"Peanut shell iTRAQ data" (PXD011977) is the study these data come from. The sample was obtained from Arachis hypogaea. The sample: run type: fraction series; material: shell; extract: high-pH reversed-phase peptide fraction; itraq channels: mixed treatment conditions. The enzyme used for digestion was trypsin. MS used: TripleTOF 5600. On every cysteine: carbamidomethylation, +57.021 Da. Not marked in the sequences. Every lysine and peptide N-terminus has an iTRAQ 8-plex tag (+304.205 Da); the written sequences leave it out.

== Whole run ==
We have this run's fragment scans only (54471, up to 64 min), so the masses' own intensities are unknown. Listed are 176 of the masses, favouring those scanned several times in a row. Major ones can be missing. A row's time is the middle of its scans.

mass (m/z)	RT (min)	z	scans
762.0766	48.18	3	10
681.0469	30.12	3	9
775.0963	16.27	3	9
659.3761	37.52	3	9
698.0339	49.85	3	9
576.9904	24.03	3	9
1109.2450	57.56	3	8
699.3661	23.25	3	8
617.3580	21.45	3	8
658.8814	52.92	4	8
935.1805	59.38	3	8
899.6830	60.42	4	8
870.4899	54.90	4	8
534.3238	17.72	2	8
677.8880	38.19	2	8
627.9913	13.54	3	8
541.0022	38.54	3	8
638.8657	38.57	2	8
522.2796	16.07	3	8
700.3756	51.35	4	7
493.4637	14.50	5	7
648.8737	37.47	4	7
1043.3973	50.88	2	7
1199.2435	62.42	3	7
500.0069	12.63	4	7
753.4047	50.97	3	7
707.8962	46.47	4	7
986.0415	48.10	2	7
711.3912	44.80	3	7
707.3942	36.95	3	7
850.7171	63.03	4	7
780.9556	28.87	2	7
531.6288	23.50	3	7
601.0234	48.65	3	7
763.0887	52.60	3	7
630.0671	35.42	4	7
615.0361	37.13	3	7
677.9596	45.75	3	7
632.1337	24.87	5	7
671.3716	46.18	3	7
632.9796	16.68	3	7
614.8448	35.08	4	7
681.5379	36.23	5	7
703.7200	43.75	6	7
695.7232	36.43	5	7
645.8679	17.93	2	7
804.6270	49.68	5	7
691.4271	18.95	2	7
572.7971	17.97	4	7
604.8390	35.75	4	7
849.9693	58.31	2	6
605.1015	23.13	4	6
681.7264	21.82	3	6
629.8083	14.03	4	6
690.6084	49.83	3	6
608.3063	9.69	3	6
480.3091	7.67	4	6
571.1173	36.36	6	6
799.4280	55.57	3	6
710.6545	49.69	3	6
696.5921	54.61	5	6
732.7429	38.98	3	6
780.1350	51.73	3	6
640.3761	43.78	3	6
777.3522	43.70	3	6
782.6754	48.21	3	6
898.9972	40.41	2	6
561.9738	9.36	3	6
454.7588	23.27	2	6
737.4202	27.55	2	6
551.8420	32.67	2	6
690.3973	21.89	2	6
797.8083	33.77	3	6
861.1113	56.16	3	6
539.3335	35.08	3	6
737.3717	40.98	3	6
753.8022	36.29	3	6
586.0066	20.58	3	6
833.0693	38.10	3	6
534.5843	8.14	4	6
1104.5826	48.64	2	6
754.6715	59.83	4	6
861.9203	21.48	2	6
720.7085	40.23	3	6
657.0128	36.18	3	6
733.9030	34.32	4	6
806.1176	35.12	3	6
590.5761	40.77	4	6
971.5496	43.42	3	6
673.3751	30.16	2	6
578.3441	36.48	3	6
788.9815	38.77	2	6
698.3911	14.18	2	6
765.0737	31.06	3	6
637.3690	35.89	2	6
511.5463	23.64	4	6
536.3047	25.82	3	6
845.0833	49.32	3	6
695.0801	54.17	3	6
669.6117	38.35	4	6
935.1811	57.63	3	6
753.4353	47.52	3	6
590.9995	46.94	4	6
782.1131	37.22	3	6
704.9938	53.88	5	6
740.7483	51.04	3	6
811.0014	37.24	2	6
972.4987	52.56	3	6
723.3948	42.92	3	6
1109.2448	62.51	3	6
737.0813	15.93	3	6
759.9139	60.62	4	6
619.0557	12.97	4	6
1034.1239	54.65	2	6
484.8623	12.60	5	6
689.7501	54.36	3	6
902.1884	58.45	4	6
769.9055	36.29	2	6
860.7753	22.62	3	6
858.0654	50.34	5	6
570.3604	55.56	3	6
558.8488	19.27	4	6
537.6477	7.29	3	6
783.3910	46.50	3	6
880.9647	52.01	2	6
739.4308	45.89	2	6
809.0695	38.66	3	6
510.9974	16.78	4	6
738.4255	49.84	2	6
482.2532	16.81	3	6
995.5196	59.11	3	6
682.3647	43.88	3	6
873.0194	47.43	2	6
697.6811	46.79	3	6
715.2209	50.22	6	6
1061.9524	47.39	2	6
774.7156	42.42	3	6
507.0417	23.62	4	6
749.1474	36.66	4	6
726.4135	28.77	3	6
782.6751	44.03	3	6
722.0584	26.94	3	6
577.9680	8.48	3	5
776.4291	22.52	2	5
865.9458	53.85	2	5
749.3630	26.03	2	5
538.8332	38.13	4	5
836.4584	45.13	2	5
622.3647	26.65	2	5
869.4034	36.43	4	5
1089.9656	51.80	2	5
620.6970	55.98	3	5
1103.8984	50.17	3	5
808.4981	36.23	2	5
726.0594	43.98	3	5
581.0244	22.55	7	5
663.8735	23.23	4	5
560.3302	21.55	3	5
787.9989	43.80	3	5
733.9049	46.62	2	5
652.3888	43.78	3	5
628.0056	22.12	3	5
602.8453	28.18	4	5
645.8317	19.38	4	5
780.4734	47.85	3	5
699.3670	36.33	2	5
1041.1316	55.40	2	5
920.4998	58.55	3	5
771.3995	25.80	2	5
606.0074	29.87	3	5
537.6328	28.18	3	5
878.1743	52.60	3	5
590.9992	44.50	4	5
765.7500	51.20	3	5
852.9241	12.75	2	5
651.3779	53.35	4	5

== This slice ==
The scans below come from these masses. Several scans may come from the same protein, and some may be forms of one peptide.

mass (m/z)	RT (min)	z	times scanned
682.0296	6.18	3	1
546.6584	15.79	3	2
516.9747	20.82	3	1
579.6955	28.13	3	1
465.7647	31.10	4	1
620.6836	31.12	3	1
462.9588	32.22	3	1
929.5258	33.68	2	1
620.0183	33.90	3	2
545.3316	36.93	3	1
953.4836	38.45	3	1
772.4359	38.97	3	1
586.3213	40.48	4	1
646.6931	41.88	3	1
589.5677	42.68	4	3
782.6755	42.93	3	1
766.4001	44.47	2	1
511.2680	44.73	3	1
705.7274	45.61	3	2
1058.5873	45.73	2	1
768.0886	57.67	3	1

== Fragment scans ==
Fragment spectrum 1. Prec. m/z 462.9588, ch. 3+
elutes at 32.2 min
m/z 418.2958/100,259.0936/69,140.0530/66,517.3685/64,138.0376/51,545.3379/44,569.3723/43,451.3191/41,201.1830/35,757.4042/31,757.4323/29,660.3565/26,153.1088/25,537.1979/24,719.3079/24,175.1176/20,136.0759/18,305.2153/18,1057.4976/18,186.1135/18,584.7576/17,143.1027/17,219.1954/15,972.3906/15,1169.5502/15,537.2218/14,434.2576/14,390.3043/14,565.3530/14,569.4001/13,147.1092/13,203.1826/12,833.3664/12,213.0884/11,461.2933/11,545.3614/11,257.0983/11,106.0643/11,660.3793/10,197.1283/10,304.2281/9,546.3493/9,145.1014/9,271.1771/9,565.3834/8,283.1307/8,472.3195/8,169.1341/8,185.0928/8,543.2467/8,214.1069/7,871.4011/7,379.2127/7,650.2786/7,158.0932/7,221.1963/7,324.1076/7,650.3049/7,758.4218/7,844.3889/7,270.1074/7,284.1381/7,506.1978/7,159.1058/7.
Peak assignments:
158.09	y1-NH3
175.12	y1
270.11	internal PDG
271.18	y2-NH3
379.21	y7^2+
390.30	a1
418.30	b1
517.37	b2
545.34	y5
660.36	y6
757.43	y7
Possible identities:
* LVLPDGSILR, probability 0.99
Protein: galactinol--sucrose galactosyltransferase (Ahy_A05g023467, A0A445D3G5)

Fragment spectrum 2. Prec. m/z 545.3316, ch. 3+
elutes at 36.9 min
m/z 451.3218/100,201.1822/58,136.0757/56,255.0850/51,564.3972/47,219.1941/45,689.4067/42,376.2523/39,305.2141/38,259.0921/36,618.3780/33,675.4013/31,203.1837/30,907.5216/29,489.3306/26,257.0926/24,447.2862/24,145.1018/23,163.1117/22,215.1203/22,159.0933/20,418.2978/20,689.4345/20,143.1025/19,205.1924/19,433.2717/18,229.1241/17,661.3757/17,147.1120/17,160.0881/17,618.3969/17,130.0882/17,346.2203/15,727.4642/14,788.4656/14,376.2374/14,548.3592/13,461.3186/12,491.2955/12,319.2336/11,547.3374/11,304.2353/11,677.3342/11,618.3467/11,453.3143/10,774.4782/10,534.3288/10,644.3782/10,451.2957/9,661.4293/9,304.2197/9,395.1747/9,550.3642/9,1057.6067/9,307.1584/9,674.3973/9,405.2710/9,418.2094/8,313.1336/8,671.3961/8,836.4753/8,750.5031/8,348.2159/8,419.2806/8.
Peak assignments:
136.08	Y immonium
305.21	cleaved tag
376.25	b1
451.32	y1
489.33	b2
564.40	y2
618.38	b3
671.40	b4-H2O
689.41	b4
727.46	y3
836.48	b5
907.52	b6
Possible identities:
* AIEAFAYLK, probability 0.99
Protein: Enoyl reductase (ER) domain-containing protein (Ahy_B05g075796, A0A444Z207)

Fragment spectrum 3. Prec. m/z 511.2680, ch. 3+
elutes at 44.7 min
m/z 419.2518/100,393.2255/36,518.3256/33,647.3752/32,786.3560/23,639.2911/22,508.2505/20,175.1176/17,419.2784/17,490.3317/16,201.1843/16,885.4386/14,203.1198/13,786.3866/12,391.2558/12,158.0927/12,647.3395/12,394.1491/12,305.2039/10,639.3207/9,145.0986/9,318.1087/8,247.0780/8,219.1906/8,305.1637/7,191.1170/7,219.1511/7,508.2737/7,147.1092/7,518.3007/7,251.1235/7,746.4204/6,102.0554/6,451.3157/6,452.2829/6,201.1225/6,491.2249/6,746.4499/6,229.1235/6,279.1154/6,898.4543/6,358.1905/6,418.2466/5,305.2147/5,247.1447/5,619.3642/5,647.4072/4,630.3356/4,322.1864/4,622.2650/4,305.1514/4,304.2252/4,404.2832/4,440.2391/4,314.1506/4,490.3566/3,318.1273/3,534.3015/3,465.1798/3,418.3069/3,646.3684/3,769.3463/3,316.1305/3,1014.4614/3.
Peak assignments:
102.06	E immonium
158.09	y1-NH3
175.12	y1
247.14	internal VF
279.12	internal FM
305.16	y2-NH3
305.21	cleaved tag
318.11	internal MDA
322.19	y2
391.26	a1
393.23	y3
419.25	b1
465.18	internal FMDA
490.33	a2
491.22	y4-NH3
508.25	y4
518.33	b2
619.36	a3
622.27	y5-NH3
630.34	b3-NH3
639.29	y5
647.38	b3
746.42	b4
769.35	y6-NH3
786.36	y6
885.44	y7
1014.46	y8
Possible identities:
* NVEVFMDAFR, probability 0.99
Protein: E3 UFM1-protein ligase 1 homolog (Ahy_B03g068445, A0A445A9Q6)

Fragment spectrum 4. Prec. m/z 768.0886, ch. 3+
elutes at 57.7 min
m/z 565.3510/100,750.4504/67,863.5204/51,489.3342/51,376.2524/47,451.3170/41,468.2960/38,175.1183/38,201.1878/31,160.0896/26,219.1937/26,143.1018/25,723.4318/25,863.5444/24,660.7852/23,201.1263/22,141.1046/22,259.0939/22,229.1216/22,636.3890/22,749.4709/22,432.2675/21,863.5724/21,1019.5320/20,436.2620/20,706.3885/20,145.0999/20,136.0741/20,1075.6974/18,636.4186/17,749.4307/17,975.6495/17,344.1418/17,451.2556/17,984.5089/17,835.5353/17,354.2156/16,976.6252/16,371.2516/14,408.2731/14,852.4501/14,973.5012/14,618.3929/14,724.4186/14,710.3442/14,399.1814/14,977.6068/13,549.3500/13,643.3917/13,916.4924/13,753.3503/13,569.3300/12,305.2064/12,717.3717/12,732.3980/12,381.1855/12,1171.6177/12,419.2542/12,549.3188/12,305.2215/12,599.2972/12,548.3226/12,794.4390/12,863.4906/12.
Peak assignments:
175.12	y1
354.22	y3-NH3
376.25	b1
468.30	y4
489.33	b2
548.32	y5-NH3
565.35	y5
618.39	b3-H2O
636.39	y6
636.42	b3
706.39	y7-NH3
723.43	y7
750.45	b4
835.54	a5
852.45	y8
863.52	b5
976.63	b6
1075.70	b7
Possible identities:
* ALFNLIVEDMESAPPPVR, probability 0.99
Protein: Uncharacterized protein (Ahy_A06g030255, A0A445CVP0)

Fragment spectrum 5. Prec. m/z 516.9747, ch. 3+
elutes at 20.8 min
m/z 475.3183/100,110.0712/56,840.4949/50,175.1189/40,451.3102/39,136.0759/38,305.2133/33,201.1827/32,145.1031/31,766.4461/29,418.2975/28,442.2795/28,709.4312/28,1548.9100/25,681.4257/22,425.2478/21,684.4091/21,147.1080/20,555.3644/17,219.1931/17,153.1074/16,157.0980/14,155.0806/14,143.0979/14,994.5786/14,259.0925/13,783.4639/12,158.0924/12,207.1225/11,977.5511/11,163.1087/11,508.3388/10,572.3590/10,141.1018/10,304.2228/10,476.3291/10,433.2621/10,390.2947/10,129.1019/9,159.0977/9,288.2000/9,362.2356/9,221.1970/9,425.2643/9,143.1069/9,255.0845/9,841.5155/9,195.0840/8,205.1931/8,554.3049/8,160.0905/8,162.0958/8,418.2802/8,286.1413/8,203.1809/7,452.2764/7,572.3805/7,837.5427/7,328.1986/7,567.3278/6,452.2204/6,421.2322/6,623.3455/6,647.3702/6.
Peak assignments:
110.07	H immonium
129.10	internal GV-CO
155.08	internal GP
157.10	internal GV
158.09	y1-NH3
175.12	y1
286.14	internal GVE
288.20	y2
305.21	cleaved tag
328.20	y3-NH3
390.29	a1
418.30	b1
425.25	y4-NH3
433.26	b6^2+
442.28	y4
475.32	b2
555.36	y5
572.38	b3
684.41	y6
709.43	b4
766.45	b5
783.46	y7
840.49	y8
977.55	y9
994.58	b7
1548.91	precursor
Possible identities:
* IGPHGVEIPGLR, probability 0.99
Protein: Protein phosphatase methylesterase 1 (Ahy_A05g024791, A0A445D6P9)

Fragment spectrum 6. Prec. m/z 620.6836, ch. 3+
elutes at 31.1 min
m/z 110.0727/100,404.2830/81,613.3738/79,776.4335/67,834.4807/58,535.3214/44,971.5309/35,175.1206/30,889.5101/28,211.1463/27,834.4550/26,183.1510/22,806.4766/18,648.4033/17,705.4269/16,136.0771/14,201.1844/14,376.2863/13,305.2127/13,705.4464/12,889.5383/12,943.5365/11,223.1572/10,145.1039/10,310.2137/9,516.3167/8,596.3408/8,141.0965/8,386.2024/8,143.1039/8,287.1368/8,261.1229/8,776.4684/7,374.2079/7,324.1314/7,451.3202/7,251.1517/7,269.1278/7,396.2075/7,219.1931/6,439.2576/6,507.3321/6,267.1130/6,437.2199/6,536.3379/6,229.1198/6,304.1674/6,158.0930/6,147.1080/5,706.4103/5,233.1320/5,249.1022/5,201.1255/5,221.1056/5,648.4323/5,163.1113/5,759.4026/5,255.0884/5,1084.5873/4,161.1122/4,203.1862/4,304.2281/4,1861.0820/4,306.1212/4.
Peak assignments:
110.07	H immonium
136.08	Y immonium
158.09	y1-NH3
175.12	y1
183.15	internal PL-CO
201.13	internal VE-CO
211.15	internal PL
223.16	internal HL-CO
229.12	internal VE
251.15	internal HL
261.12	internal YP
287.14	y2-NH3
304.17	y2
305.21	cleaved tag
306.12	internal GEH-H2O
310.21	internal PLV
324.13	internal GEH
374.21	internal LYP
376.29	a1
386.20	y3-NH3
404.28	b1
437.22	internal LGEH
439.26	internal PLVE
507.33	a2
516.32	y4
535.32	b2
596.34	y5-NH3
613.37	y5
648.40	b3
705.43	b4
759.40	y6-NH3
776.43	y6
806.48	a5
834.46	b12-H2O^2+
834.48	b5
889.51	y7
943.54	a6
971.53	b6
Possible identities:
* VMLGEHLYPLVER, probability 0.99
Protein: Polyadenylate-binding protein (Ahy_B09g099273, A0A444XTB3)

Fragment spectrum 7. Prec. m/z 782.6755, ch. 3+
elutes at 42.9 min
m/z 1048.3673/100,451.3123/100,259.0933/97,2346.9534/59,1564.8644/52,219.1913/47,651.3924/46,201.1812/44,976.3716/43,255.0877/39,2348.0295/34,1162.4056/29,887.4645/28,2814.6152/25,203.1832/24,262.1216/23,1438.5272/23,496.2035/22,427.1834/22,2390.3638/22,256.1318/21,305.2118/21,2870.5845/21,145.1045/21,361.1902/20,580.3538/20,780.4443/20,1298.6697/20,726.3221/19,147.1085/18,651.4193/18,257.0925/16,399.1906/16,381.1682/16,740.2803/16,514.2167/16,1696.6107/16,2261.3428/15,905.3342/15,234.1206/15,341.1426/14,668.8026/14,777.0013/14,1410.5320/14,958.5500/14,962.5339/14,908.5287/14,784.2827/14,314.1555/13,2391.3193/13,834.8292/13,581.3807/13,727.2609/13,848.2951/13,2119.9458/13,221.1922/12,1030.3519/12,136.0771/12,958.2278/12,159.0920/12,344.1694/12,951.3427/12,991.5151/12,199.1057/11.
Peak assignments: none
Possible identities: not identified

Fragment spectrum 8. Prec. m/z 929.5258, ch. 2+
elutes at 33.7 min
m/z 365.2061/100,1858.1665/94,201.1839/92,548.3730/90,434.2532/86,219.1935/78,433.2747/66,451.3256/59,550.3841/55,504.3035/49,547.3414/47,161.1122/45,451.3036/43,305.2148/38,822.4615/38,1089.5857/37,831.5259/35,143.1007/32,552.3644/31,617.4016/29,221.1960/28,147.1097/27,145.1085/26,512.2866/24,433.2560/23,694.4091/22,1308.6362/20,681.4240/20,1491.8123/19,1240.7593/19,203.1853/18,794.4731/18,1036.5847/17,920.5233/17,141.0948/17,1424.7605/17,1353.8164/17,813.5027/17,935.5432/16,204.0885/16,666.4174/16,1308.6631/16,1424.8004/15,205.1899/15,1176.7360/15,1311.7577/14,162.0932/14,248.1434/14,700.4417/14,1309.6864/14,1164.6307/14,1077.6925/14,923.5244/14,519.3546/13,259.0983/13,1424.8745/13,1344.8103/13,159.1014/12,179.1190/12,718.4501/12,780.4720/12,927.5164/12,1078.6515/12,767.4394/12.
Peak assignments:
305.21	cleaved tag
434.25	b1
451.33	y1
519.35	a2
547.34	b2
550.38	y2
666.42	a3
694.41	b3
794.47	a4
822.46	b4
920.52	precursor-H2O^2+
935.54	b5
1036.58	y6
1164.63	y7
1308.66	b8
1424.80	y9
Possible identities:
* ELFQLEEDVK, probability 0.99
Protein: LIMR family protein (Ahy_A02g006738, A0A445EAP2)
Likely co-fragmented peptide: QALTLVFVETK [z=2] - y2 552.36, y4 780.47, b5 831.53, b8 1176.74, y10 1424.87

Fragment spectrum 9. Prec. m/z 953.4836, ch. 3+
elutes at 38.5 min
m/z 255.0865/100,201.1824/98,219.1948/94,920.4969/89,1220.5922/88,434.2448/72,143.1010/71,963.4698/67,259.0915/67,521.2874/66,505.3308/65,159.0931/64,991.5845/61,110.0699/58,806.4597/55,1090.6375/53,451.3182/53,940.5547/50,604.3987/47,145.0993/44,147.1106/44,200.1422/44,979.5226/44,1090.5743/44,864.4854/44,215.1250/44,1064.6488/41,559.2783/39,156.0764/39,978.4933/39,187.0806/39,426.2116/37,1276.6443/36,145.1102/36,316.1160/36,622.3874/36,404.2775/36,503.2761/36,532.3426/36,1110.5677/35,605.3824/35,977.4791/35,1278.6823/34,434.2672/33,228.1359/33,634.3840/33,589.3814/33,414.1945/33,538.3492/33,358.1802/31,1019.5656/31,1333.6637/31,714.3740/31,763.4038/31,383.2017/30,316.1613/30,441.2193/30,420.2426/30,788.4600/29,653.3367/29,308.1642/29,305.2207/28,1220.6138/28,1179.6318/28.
Peak assignments:
110.07	H immonium
156.08	y1
159.09	W immonium
505.33	b2
604.40	b3
806.46	b5
920.50	b6
1019.57	b7
Possible identities:
* TVVSN[Deamidated]NVAPAGWTFGQTYTGAQFH, probability 0.55
Protein: Expansin (Ahy_A03g010875, A0A445DNT7), if the peptide is right

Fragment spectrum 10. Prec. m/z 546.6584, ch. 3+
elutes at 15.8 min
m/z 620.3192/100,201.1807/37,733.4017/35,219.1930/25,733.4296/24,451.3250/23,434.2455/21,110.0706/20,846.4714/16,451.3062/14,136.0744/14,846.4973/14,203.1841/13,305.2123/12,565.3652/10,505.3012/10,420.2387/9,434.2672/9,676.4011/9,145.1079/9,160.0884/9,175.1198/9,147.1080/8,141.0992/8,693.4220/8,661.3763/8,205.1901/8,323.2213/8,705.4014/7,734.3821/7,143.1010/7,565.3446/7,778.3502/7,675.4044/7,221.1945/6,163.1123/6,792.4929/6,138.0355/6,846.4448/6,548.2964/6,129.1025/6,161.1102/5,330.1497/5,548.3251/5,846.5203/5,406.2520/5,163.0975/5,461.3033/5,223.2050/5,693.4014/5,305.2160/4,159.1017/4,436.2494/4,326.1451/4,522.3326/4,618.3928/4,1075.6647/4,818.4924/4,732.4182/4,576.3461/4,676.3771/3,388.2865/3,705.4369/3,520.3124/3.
Peak assignments:
305.22	cleaved tag
451.33	y1
505.30	b2
548.33	y2-NH3
565.37	y2
620.32	b3
676.40	y3-NH3
693.42	y3
733.40	b4
792.49	y4
818.49	a5
846.50	b5
Possible identities:
* EADLLVQNK, probability 0.99
Protein: Protein kinase domain-containing protein (Ahy_B05g074540, A0A444YZ99)

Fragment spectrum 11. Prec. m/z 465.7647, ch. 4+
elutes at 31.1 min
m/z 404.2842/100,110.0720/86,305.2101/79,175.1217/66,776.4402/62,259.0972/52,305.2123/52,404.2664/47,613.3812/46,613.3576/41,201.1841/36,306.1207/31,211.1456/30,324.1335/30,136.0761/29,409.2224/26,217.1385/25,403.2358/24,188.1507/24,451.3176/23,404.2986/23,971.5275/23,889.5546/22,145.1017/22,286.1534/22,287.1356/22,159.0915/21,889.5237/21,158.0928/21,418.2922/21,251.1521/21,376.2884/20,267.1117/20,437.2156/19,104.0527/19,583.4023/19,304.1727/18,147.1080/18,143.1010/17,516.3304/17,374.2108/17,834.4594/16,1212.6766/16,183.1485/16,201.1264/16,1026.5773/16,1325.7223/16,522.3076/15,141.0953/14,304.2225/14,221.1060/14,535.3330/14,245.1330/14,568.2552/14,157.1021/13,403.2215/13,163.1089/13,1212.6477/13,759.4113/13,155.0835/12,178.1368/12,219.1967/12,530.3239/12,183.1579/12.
Same neutral mass as scan 6, at another charge and at about the same time. Recurring here: that scan's b1, b2, b6, y1, y6 and y7.
Peak assignments:
104.05	M immonium
110.07	H immonium
136.08	Y immonium
158.09	y1-NH3
175.12	y1
286.15	y2-H2O
287.14	y2-NH3
305.21	cleaved tag
306.12	internal GEH-H2O
324.13	internal GEH
374.21	internal LYP
376.29	a1
403.24	y3
404.28	b1
437.22	internal LGEH
535.33	b2
613.36	y5
759.41	y6-NH3
776.44	y6
834.46	b5
889.52	y7
971.53	b6
1026.58	y8
1212.65	y10
1325.72	y11
Possible identities:
* VMLGEHLYPLVER, probability 0.99
Protein: Polyadenylate-binding protein (Ahy_B09g099273, A0A444XTB3)

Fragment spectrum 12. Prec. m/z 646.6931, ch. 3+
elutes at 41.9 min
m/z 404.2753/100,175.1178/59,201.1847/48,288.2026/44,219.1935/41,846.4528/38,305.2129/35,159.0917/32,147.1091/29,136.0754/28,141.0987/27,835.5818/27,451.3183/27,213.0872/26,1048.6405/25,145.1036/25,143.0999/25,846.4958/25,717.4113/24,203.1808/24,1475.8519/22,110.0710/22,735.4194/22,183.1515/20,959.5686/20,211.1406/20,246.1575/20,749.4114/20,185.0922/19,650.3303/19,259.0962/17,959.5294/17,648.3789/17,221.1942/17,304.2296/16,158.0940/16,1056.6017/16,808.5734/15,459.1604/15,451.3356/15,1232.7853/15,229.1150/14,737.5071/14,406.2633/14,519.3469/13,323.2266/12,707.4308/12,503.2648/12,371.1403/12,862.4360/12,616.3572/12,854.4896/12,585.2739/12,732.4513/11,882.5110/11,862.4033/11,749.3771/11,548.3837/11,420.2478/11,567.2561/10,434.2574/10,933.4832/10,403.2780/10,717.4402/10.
Peak assignments:
158.09	y1-NH3
175.12	y1
246.16	y2
305.21	cleaved tag
406.26	b1
503.26	y5
519.35	b2
648.38	b3
650.33	y6
707.43	a4
717.41	b4-H2O
735.42	b4
749.41	y7
959.53	y9
1056.60	y10
Possible identities:
* TIESFPPIVFAGEAR, probability 0.98
Protein: Phospho-2-dehydro-3-deoxyheptonate aldolase (Ahy_B10g101915, A0A444X0M0)

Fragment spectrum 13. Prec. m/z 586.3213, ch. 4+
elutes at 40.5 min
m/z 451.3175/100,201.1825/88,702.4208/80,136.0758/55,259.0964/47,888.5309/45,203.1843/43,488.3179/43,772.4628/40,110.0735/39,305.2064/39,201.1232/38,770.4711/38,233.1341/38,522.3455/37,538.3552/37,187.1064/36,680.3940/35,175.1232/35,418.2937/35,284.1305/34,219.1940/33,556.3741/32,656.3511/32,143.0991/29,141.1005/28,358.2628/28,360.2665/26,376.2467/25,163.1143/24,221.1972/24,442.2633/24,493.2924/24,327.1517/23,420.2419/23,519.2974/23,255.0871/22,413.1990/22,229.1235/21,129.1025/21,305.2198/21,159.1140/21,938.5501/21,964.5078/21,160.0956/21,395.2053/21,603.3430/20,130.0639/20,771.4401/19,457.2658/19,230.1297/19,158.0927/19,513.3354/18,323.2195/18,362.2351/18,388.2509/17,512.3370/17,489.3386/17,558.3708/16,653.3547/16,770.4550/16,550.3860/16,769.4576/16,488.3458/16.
Peak assignments:
451.32	y1
493.29	b2
522.35	y2
964.51	b6
Possible identities:
* TSIEDNLDDVEATLAK, probability 0.40
Protein: J domain-containing protein (Ahy_A08g039143, A0A445BVL3), if the peptide is right

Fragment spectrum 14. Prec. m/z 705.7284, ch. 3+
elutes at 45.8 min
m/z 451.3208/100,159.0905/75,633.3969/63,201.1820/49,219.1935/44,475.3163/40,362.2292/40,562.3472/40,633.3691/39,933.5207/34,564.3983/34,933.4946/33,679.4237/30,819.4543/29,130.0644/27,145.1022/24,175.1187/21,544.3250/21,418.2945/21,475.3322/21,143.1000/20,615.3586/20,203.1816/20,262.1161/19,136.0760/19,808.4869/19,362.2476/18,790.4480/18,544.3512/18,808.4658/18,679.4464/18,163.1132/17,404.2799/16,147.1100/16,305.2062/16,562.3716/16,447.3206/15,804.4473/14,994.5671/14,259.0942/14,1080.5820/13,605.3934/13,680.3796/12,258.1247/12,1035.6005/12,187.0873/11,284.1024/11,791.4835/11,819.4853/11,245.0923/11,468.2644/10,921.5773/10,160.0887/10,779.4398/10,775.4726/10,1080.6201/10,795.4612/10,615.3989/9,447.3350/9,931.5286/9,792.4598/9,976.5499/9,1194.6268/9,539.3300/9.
Peak assignments:
159.09	W immonium
258.12	internal AW
262.12	internal NF
362.23	b1
447.32	a2
451.32	y1
475.32	b2
562.35	b3
564.40	y2
605.39	a4
633.40	b4
679.42	y3
790.45	y4-H2O
808.47	y4
819.45	b5
933.52	b6
1035.60	y6
1080.58	b7
1194.63	b8
Possible identities:
* GISAWNFNLEDLK, probability 0.99
Protein: Protein kinase domain-containing protein (Ahy_B05g074540, A0A444YZ99)

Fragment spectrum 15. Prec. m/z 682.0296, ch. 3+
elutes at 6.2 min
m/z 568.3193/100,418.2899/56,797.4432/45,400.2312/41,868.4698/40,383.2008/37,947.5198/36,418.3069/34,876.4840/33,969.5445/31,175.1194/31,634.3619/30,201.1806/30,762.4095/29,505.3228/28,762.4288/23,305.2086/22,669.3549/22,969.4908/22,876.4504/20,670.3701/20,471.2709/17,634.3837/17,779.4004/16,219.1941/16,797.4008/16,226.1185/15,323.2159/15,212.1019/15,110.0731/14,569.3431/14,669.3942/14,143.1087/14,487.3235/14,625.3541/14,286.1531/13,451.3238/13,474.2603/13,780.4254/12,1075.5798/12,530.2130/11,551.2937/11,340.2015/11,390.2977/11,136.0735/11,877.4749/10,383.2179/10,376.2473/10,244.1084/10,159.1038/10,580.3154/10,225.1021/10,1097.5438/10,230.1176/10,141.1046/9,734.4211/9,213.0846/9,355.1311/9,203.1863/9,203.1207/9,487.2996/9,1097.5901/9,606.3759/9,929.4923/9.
Peak assignments:
175.12	y1
226.12	internal PQ
286.15	y2-NH3
383.20	y3-NH3
390.30	a1
400.23	y3
418.29	b1
471.27	y4
487.32	b2-H2O
505.32	b2
551.29	y5-NH3
568.32	y5
606.38	a3
634.36	b3
669.35	y6
762.43	b4
779.40	y7-H2O
868.47	y8
876.48	b5
929.49	b6-H2O
947.52	b6
1075.58	b7
1097.59	y10
Possible identities:
* LSEQNAQTAQTPAPQR, probability 0.99
Protein: Histone-lysine N-methyltransferase (Ahy_B06g083715, A0A444YQF6)

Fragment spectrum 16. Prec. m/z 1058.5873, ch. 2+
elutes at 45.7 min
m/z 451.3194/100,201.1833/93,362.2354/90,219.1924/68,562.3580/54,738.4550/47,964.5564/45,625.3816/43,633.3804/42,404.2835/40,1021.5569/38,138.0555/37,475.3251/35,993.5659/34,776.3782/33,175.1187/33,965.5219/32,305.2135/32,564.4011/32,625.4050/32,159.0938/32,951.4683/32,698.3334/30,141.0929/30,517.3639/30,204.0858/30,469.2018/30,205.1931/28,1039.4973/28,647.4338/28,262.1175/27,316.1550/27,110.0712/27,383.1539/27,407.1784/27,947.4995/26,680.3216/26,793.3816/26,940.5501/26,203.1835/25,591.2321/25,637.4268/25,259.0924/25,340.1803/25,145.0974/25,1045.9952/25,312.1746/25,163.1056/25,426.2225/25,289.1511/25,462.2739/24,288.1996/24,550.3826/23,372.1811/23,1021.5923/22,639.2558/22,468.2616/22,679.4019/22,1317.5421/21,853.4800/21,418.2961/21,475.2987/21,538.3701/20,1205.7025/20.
Peak assignments:
159.09	W immonium
305.21	cleaved tag
362.24	b1
451.32	y1
475.33	b2
562.36	b3
564.40	y2
633.38	b4
Possible identities:
* GISAWNFNLEDLK via the M+1 peak, probability 0.80
* GISAWNFN[Deamidated]LEDLK, probability 0.10
* GISAWN[Deamidated]FNLEDLK, probability 0.10
A deamidated peptide is hard to tell from a heavier isotope of the unmodified one.
Protein: Protein kinase domain-containing protein (Ahy_B05g074540, A0A444YZ99)

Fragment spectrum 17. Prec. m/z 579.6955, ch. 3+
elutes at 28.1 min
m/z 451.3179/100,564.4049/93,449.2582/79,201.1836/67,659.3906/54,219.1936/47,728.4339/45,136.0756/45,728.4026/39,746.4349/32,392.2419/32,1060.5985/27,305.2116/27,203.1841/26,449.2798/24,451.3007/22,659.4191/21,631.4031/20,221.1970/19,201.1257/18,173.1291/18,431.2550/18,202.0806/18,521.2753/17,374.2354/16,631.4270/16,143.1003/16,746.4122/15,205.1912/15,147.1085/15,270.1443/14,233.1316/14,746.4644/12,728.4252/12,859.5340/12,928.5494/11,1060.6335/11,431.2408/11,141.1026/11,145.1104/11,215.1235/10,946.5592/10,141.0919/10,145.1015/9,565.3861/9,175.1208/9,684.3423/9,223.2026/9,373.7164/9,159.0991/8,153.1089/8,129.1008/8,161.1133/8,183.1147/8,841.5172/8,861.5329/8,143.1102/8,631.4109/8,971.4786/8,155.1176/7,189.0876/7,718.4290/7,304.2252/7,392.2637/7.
Peak assignments:
305.21	cleaved tag
392.24	b1
431.26	b2-H2O
449.26	b2
449.28	y10^3+
451.32	y1
564.40	y2
631.41	a4
659.39	b4
728.43	b5-H2O
746.43	b5
841.52	b6-H2O
859.53	b6
861.53	y5-NH3
928.55	b7-H2O
946.56	b7
1060.60	b8
Possible identities:
* SGPISISNIIK, probability 0.99
Protein: Glycosyltransferase (Ahy_B09g099970, A0A444XVB2)

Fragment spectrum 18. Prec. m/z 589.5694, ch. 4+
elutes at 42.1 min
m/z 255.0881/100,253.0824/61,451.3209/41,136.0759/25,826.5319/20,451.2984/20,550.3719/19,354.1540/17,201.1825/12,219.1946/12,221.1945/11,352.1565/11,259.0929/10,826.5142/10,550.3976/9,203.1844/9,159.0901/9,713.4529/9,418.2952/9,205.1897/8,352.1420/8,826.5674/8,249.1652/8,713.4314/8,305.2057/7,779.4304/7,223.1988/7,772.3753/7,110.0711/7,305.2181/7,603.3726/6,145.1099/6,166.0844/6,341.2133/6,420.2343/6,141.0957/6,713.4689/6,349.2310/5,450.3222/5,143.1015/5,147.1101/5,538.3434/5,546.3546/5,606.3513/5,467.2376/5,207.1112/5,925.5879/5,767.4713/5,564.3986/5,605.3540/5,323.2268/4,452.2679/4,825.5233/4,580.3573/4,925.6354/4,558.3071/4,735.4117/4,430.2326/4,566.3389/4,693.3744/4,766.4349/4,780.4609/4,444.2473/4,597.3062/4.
Peak assignments:
110.07	H immonium
418.30	b1
451.32	y1
566.34	y2
713.43	b4
772.38	y10^2+
925.59	b6
Possible identities:
* LGTHVIECMTLTEDK, probability 0.45
Protein: DNA helicase Pif1-like 2B domain-containing protein (Ahy_A07g033308, A0A445C901), if the peptide is right

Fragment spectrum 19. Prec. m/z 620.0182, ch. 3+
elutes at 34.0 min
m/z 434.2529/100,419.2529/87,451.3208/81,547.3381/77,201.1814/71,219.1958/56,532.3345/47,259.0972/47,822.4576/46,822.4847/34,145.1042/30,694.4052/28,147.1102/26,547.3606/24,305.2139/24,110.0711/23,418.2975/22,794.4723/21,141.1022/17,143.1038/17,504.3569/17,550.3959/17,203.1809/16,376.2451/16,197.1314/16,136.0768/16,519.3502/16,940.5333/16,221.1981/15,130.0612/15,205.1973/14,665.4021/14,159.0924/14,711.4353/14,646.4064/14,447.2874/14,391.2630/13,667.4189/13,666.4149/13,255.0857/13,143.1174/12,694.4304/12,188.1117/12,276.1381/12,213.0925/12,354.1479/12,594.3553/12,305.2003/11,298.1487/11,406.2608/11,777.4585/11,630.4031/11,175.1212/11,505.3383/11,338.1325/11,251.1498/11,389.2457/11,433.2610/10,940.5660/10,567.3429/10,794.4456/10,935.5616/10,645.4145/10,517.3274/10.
Same neutral mass as scan 8, in a different charge state and at about the same time. The peaks in common include that scan's b1, b2, b3, b4, b5, y1 and y2.
Peak assignments:
305.21	cleaved tag
406.26	a1
434.25	b1
451.32	y1
519.35	a2
547.34	b2
550.40	y2
665.40	y3
666.41	a3
694.41	b3
794.45	y4
794.47	a4
822.46	b4
935.56	b5
Possible identities:
* ELFQLEEDVK, probability 0.99
Protein: LIMR family protein (Ahy_A02g006738, A0A445EAP2)

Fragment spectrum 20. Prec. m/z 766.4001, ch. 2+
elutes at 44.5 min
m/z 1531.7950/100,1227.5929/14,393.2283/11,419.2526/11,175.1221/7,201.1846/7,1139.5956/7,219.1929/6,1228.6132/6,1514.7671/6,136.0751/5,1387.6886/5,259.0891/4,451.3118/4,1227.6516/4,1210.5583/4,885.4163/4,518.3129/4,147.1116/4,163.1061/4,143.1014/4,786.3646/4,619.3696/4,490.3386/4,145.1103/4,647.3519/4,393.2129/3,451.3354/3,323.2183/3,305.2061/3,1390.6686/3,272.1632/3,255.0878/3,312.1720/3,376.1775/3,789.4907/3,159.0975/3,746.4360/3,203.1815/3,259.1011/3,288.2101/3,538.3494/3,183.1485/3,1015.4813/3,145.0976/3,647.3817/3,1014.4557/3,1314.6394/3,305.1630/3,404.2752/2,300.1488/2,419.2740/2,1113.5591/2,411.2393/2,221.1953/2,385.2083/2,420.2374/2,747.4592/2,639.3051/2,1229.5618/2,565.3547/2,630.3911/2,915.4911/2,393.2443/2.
Same neutral mass as scan 3, in a different charge state and at about the same time. The peaks in common include that scan's b1, b4, y1, y3, y6 and y8.
Peak assignments:
175.12	y1
305.16	y2-NH3
393.23	y3
419.25	b1
490.34	a2
619.37	a3
746.44	b4
786.36	y6
885.42	y7
1014.46	y8
1113.56	y9
1531.80	precursor
Possible identities:
* NVEVFMDAFR, probability 0.99
Protein: E3 UFM1-protein ligase 1 homolog (Ahy_B03g068445, A0A445A9Q6)

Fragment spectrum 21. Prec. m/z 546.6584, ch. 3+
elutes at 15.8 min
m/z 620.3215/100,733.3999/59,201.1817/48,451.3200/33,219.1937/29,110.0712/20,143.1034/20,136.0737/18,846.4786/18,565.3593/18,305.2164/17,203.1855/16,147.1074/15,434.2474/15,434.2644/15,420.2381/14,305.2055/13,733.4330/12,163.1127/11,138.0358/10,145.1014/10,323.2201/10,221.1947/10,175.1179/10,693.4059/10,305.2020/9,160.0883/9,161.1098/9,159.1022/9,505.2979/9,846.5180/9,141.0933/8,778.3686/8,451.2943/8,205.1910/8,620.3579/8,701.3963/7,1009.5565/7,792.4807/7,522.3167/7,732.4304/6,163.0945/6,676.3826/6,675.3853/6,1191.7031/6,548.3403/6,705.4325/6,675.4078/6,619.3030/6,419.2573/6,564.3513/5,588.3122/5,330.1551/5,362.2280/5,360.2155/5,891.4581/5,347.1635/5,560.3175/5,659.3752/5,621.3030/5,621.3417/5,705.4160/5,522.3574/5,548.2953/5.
Same precursor as scan 10 and at about the same time. The peaks in common include that scan's b2, b3, b4, b5, y1, y2, y3 and y4.
Peak assignments:
434.25	b1
451.32	y1
505.30	b2
548.34	y2-NH3
565.36	y2
620.32	b3
675.41	y3-H2O
676.38	y3-NH3
693.41	y3
733.40	b4
792.48	y4
846.48	b5
Possible identities:
* EADLLVQNK, probability 0.99
Protein: Protein kinase domain-containing protein (Ahy_B05g074540, A0A444YZ99)

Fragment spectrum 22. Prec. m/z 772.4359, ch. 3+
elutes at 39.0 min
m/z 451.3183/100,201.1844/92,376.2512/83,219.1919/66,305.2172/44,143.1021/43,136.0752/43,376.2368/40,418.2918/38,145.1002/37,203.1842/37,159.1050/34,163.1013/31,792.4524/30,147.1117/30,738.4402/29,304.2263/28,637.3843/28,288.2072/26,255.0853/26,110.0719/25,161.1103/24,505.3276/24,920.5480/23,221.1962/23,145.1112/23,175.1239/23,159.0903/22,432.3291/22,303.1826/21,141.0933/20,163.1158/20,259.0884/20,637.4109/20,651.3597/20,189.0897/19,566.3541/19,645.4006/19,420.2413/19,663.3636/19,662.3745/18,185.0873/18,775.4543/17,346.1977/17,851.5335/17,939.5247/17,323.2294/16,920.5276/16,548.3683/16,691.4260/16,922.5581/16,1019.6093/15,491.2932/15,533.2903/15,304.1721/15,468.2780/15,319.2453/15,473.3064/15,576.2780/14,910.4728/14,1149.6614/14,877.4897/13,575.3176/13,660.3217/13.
Peak assignments:
159.09	W immonium
418.29	b1
451.32	y1
505.33	b2
738.44	y3
792.45	b4
851.53	y4
920.53	b5
922.56	y5
1149.66	y8-H2O
Possible identities:
* ISWTQVETGSAITWK, probability 0.99
Protein: Uncharacterized protein (Ahy_A06g030077, A0A445CV56)

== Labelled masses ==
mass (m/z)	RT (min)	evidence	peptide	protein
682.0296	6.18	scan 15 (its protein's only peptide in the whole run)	LSEQNAQTAQTPAPQR	Histone-lysine N-methyltransferase (A0A444YQF6) (rests on one peptide)
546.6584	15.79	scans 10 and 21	EADLLVQNK	Protein kinase domain-containing protein (A0A444YZ99)
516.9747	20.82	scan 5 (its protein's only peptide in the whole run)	IGPHGVEIPGLR	Protein phosphatase methylesterase 1 (A0A445D6P9) (rests on one peptide)
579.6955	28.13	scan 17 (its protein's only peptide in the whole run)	SGPISISNIIK	Glycosyltransferase (A0A444XVB2) (rests on one peptide)
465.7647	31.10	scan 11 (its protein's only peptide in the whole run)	VMLGEHLYPLVER	Polyadenylate-binding protein (A0A444XTB3) (rests on one peptide)
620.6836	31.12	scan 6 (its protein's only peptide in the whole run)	VMLGEHLYPLVER	Polyadenylate-binding protein (A0A444XTB3) (rests on one peptide)
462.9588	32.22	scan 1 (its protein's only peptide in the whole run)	LVLPDGSILR	galactinol--sucrose galactosyltransferase (A0A445D3G5) (rests on one peptide)
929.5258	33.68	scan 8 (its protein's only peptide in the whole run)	ELFQLEEDVK	LIMR family protein (A0A445EAP2) (rests on one peptide)
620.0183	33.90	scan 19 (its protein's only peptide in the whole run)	ELFQLEEDVK	LIMR family protein (A0A445EAP2) (rests on one peptide)
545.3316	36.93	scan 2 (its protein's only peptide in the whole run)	AIEAFAYLK	Enoyl reductase (ER) domain-containing protein (A0A444Z207) (rests on one peptide)
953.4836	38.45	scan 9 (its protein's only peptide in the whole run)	TVVSN[Deamidated]NVAPAGWTFGQTYTGAQFH (uncertain)	Expansin (A0A445DNT7), if the peptide is right (rests on one peptide)
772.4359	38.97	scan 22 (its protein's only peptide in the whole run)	ISWTQVETGSAITWK	Uncharacterized protein (A0A445CV56) (rests on one peptide)
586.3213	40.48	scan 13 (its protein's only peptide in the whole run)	TSIEDNLDDVEATLAK (only a guess)	J domain-containing protein (A0A445BVL3), if the peptide is right (rests on one peptide)
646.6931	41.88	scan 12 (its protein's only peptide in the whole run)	TIESFPPIVFAGEAR	Phospho-2-dehydro-3-deoxyheptonate aldolase (A0A444X0M0) (rests on one peptide)
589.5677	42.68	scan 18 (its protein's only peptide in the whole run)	LGTHVIECMTLTEDK (only a guess)	DNA helicase Pif1-like 2B domain-containing protein (A0A445C901), if the peptide is right (rests on one peptide)
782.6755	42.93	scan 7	not assigned	-
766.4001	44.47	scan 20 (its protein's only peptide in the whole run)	NVEVFMDAFR	E3 UFM1-protein ligase 1 homolog (A0A445A9Q6) (rests on one peptide)
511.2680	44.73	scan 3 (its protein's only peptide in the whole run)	NVEVFMDAFR	E3 UFM1-protein ligase 1 homolog (A0A445A9Q6) (rests on one peptide)
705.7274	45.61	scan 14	GISAWNFNLEDLK	Protein kinase domain-containing protein (A0A444YZ99)
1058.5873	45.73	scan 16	GISAWNFNLEDLK via the M+1 peak (uncertain)	Protein kinase domain-containing protein (A0A444YZ99)
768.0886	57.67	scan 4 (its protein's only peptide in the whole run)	ALFNLIVEDMESAPPPVR	Uncharacterized protein (A0A445CVP0) (rests on one peptide)

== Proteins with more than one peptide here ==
- Scans 10, 14, 16 and 21: 2 peptides of Protein kinase domain-containing protein (Ahy_B05g074540, A0A444YZ99). These scans cover residues 334-342 and 359-371 of its 696 residues.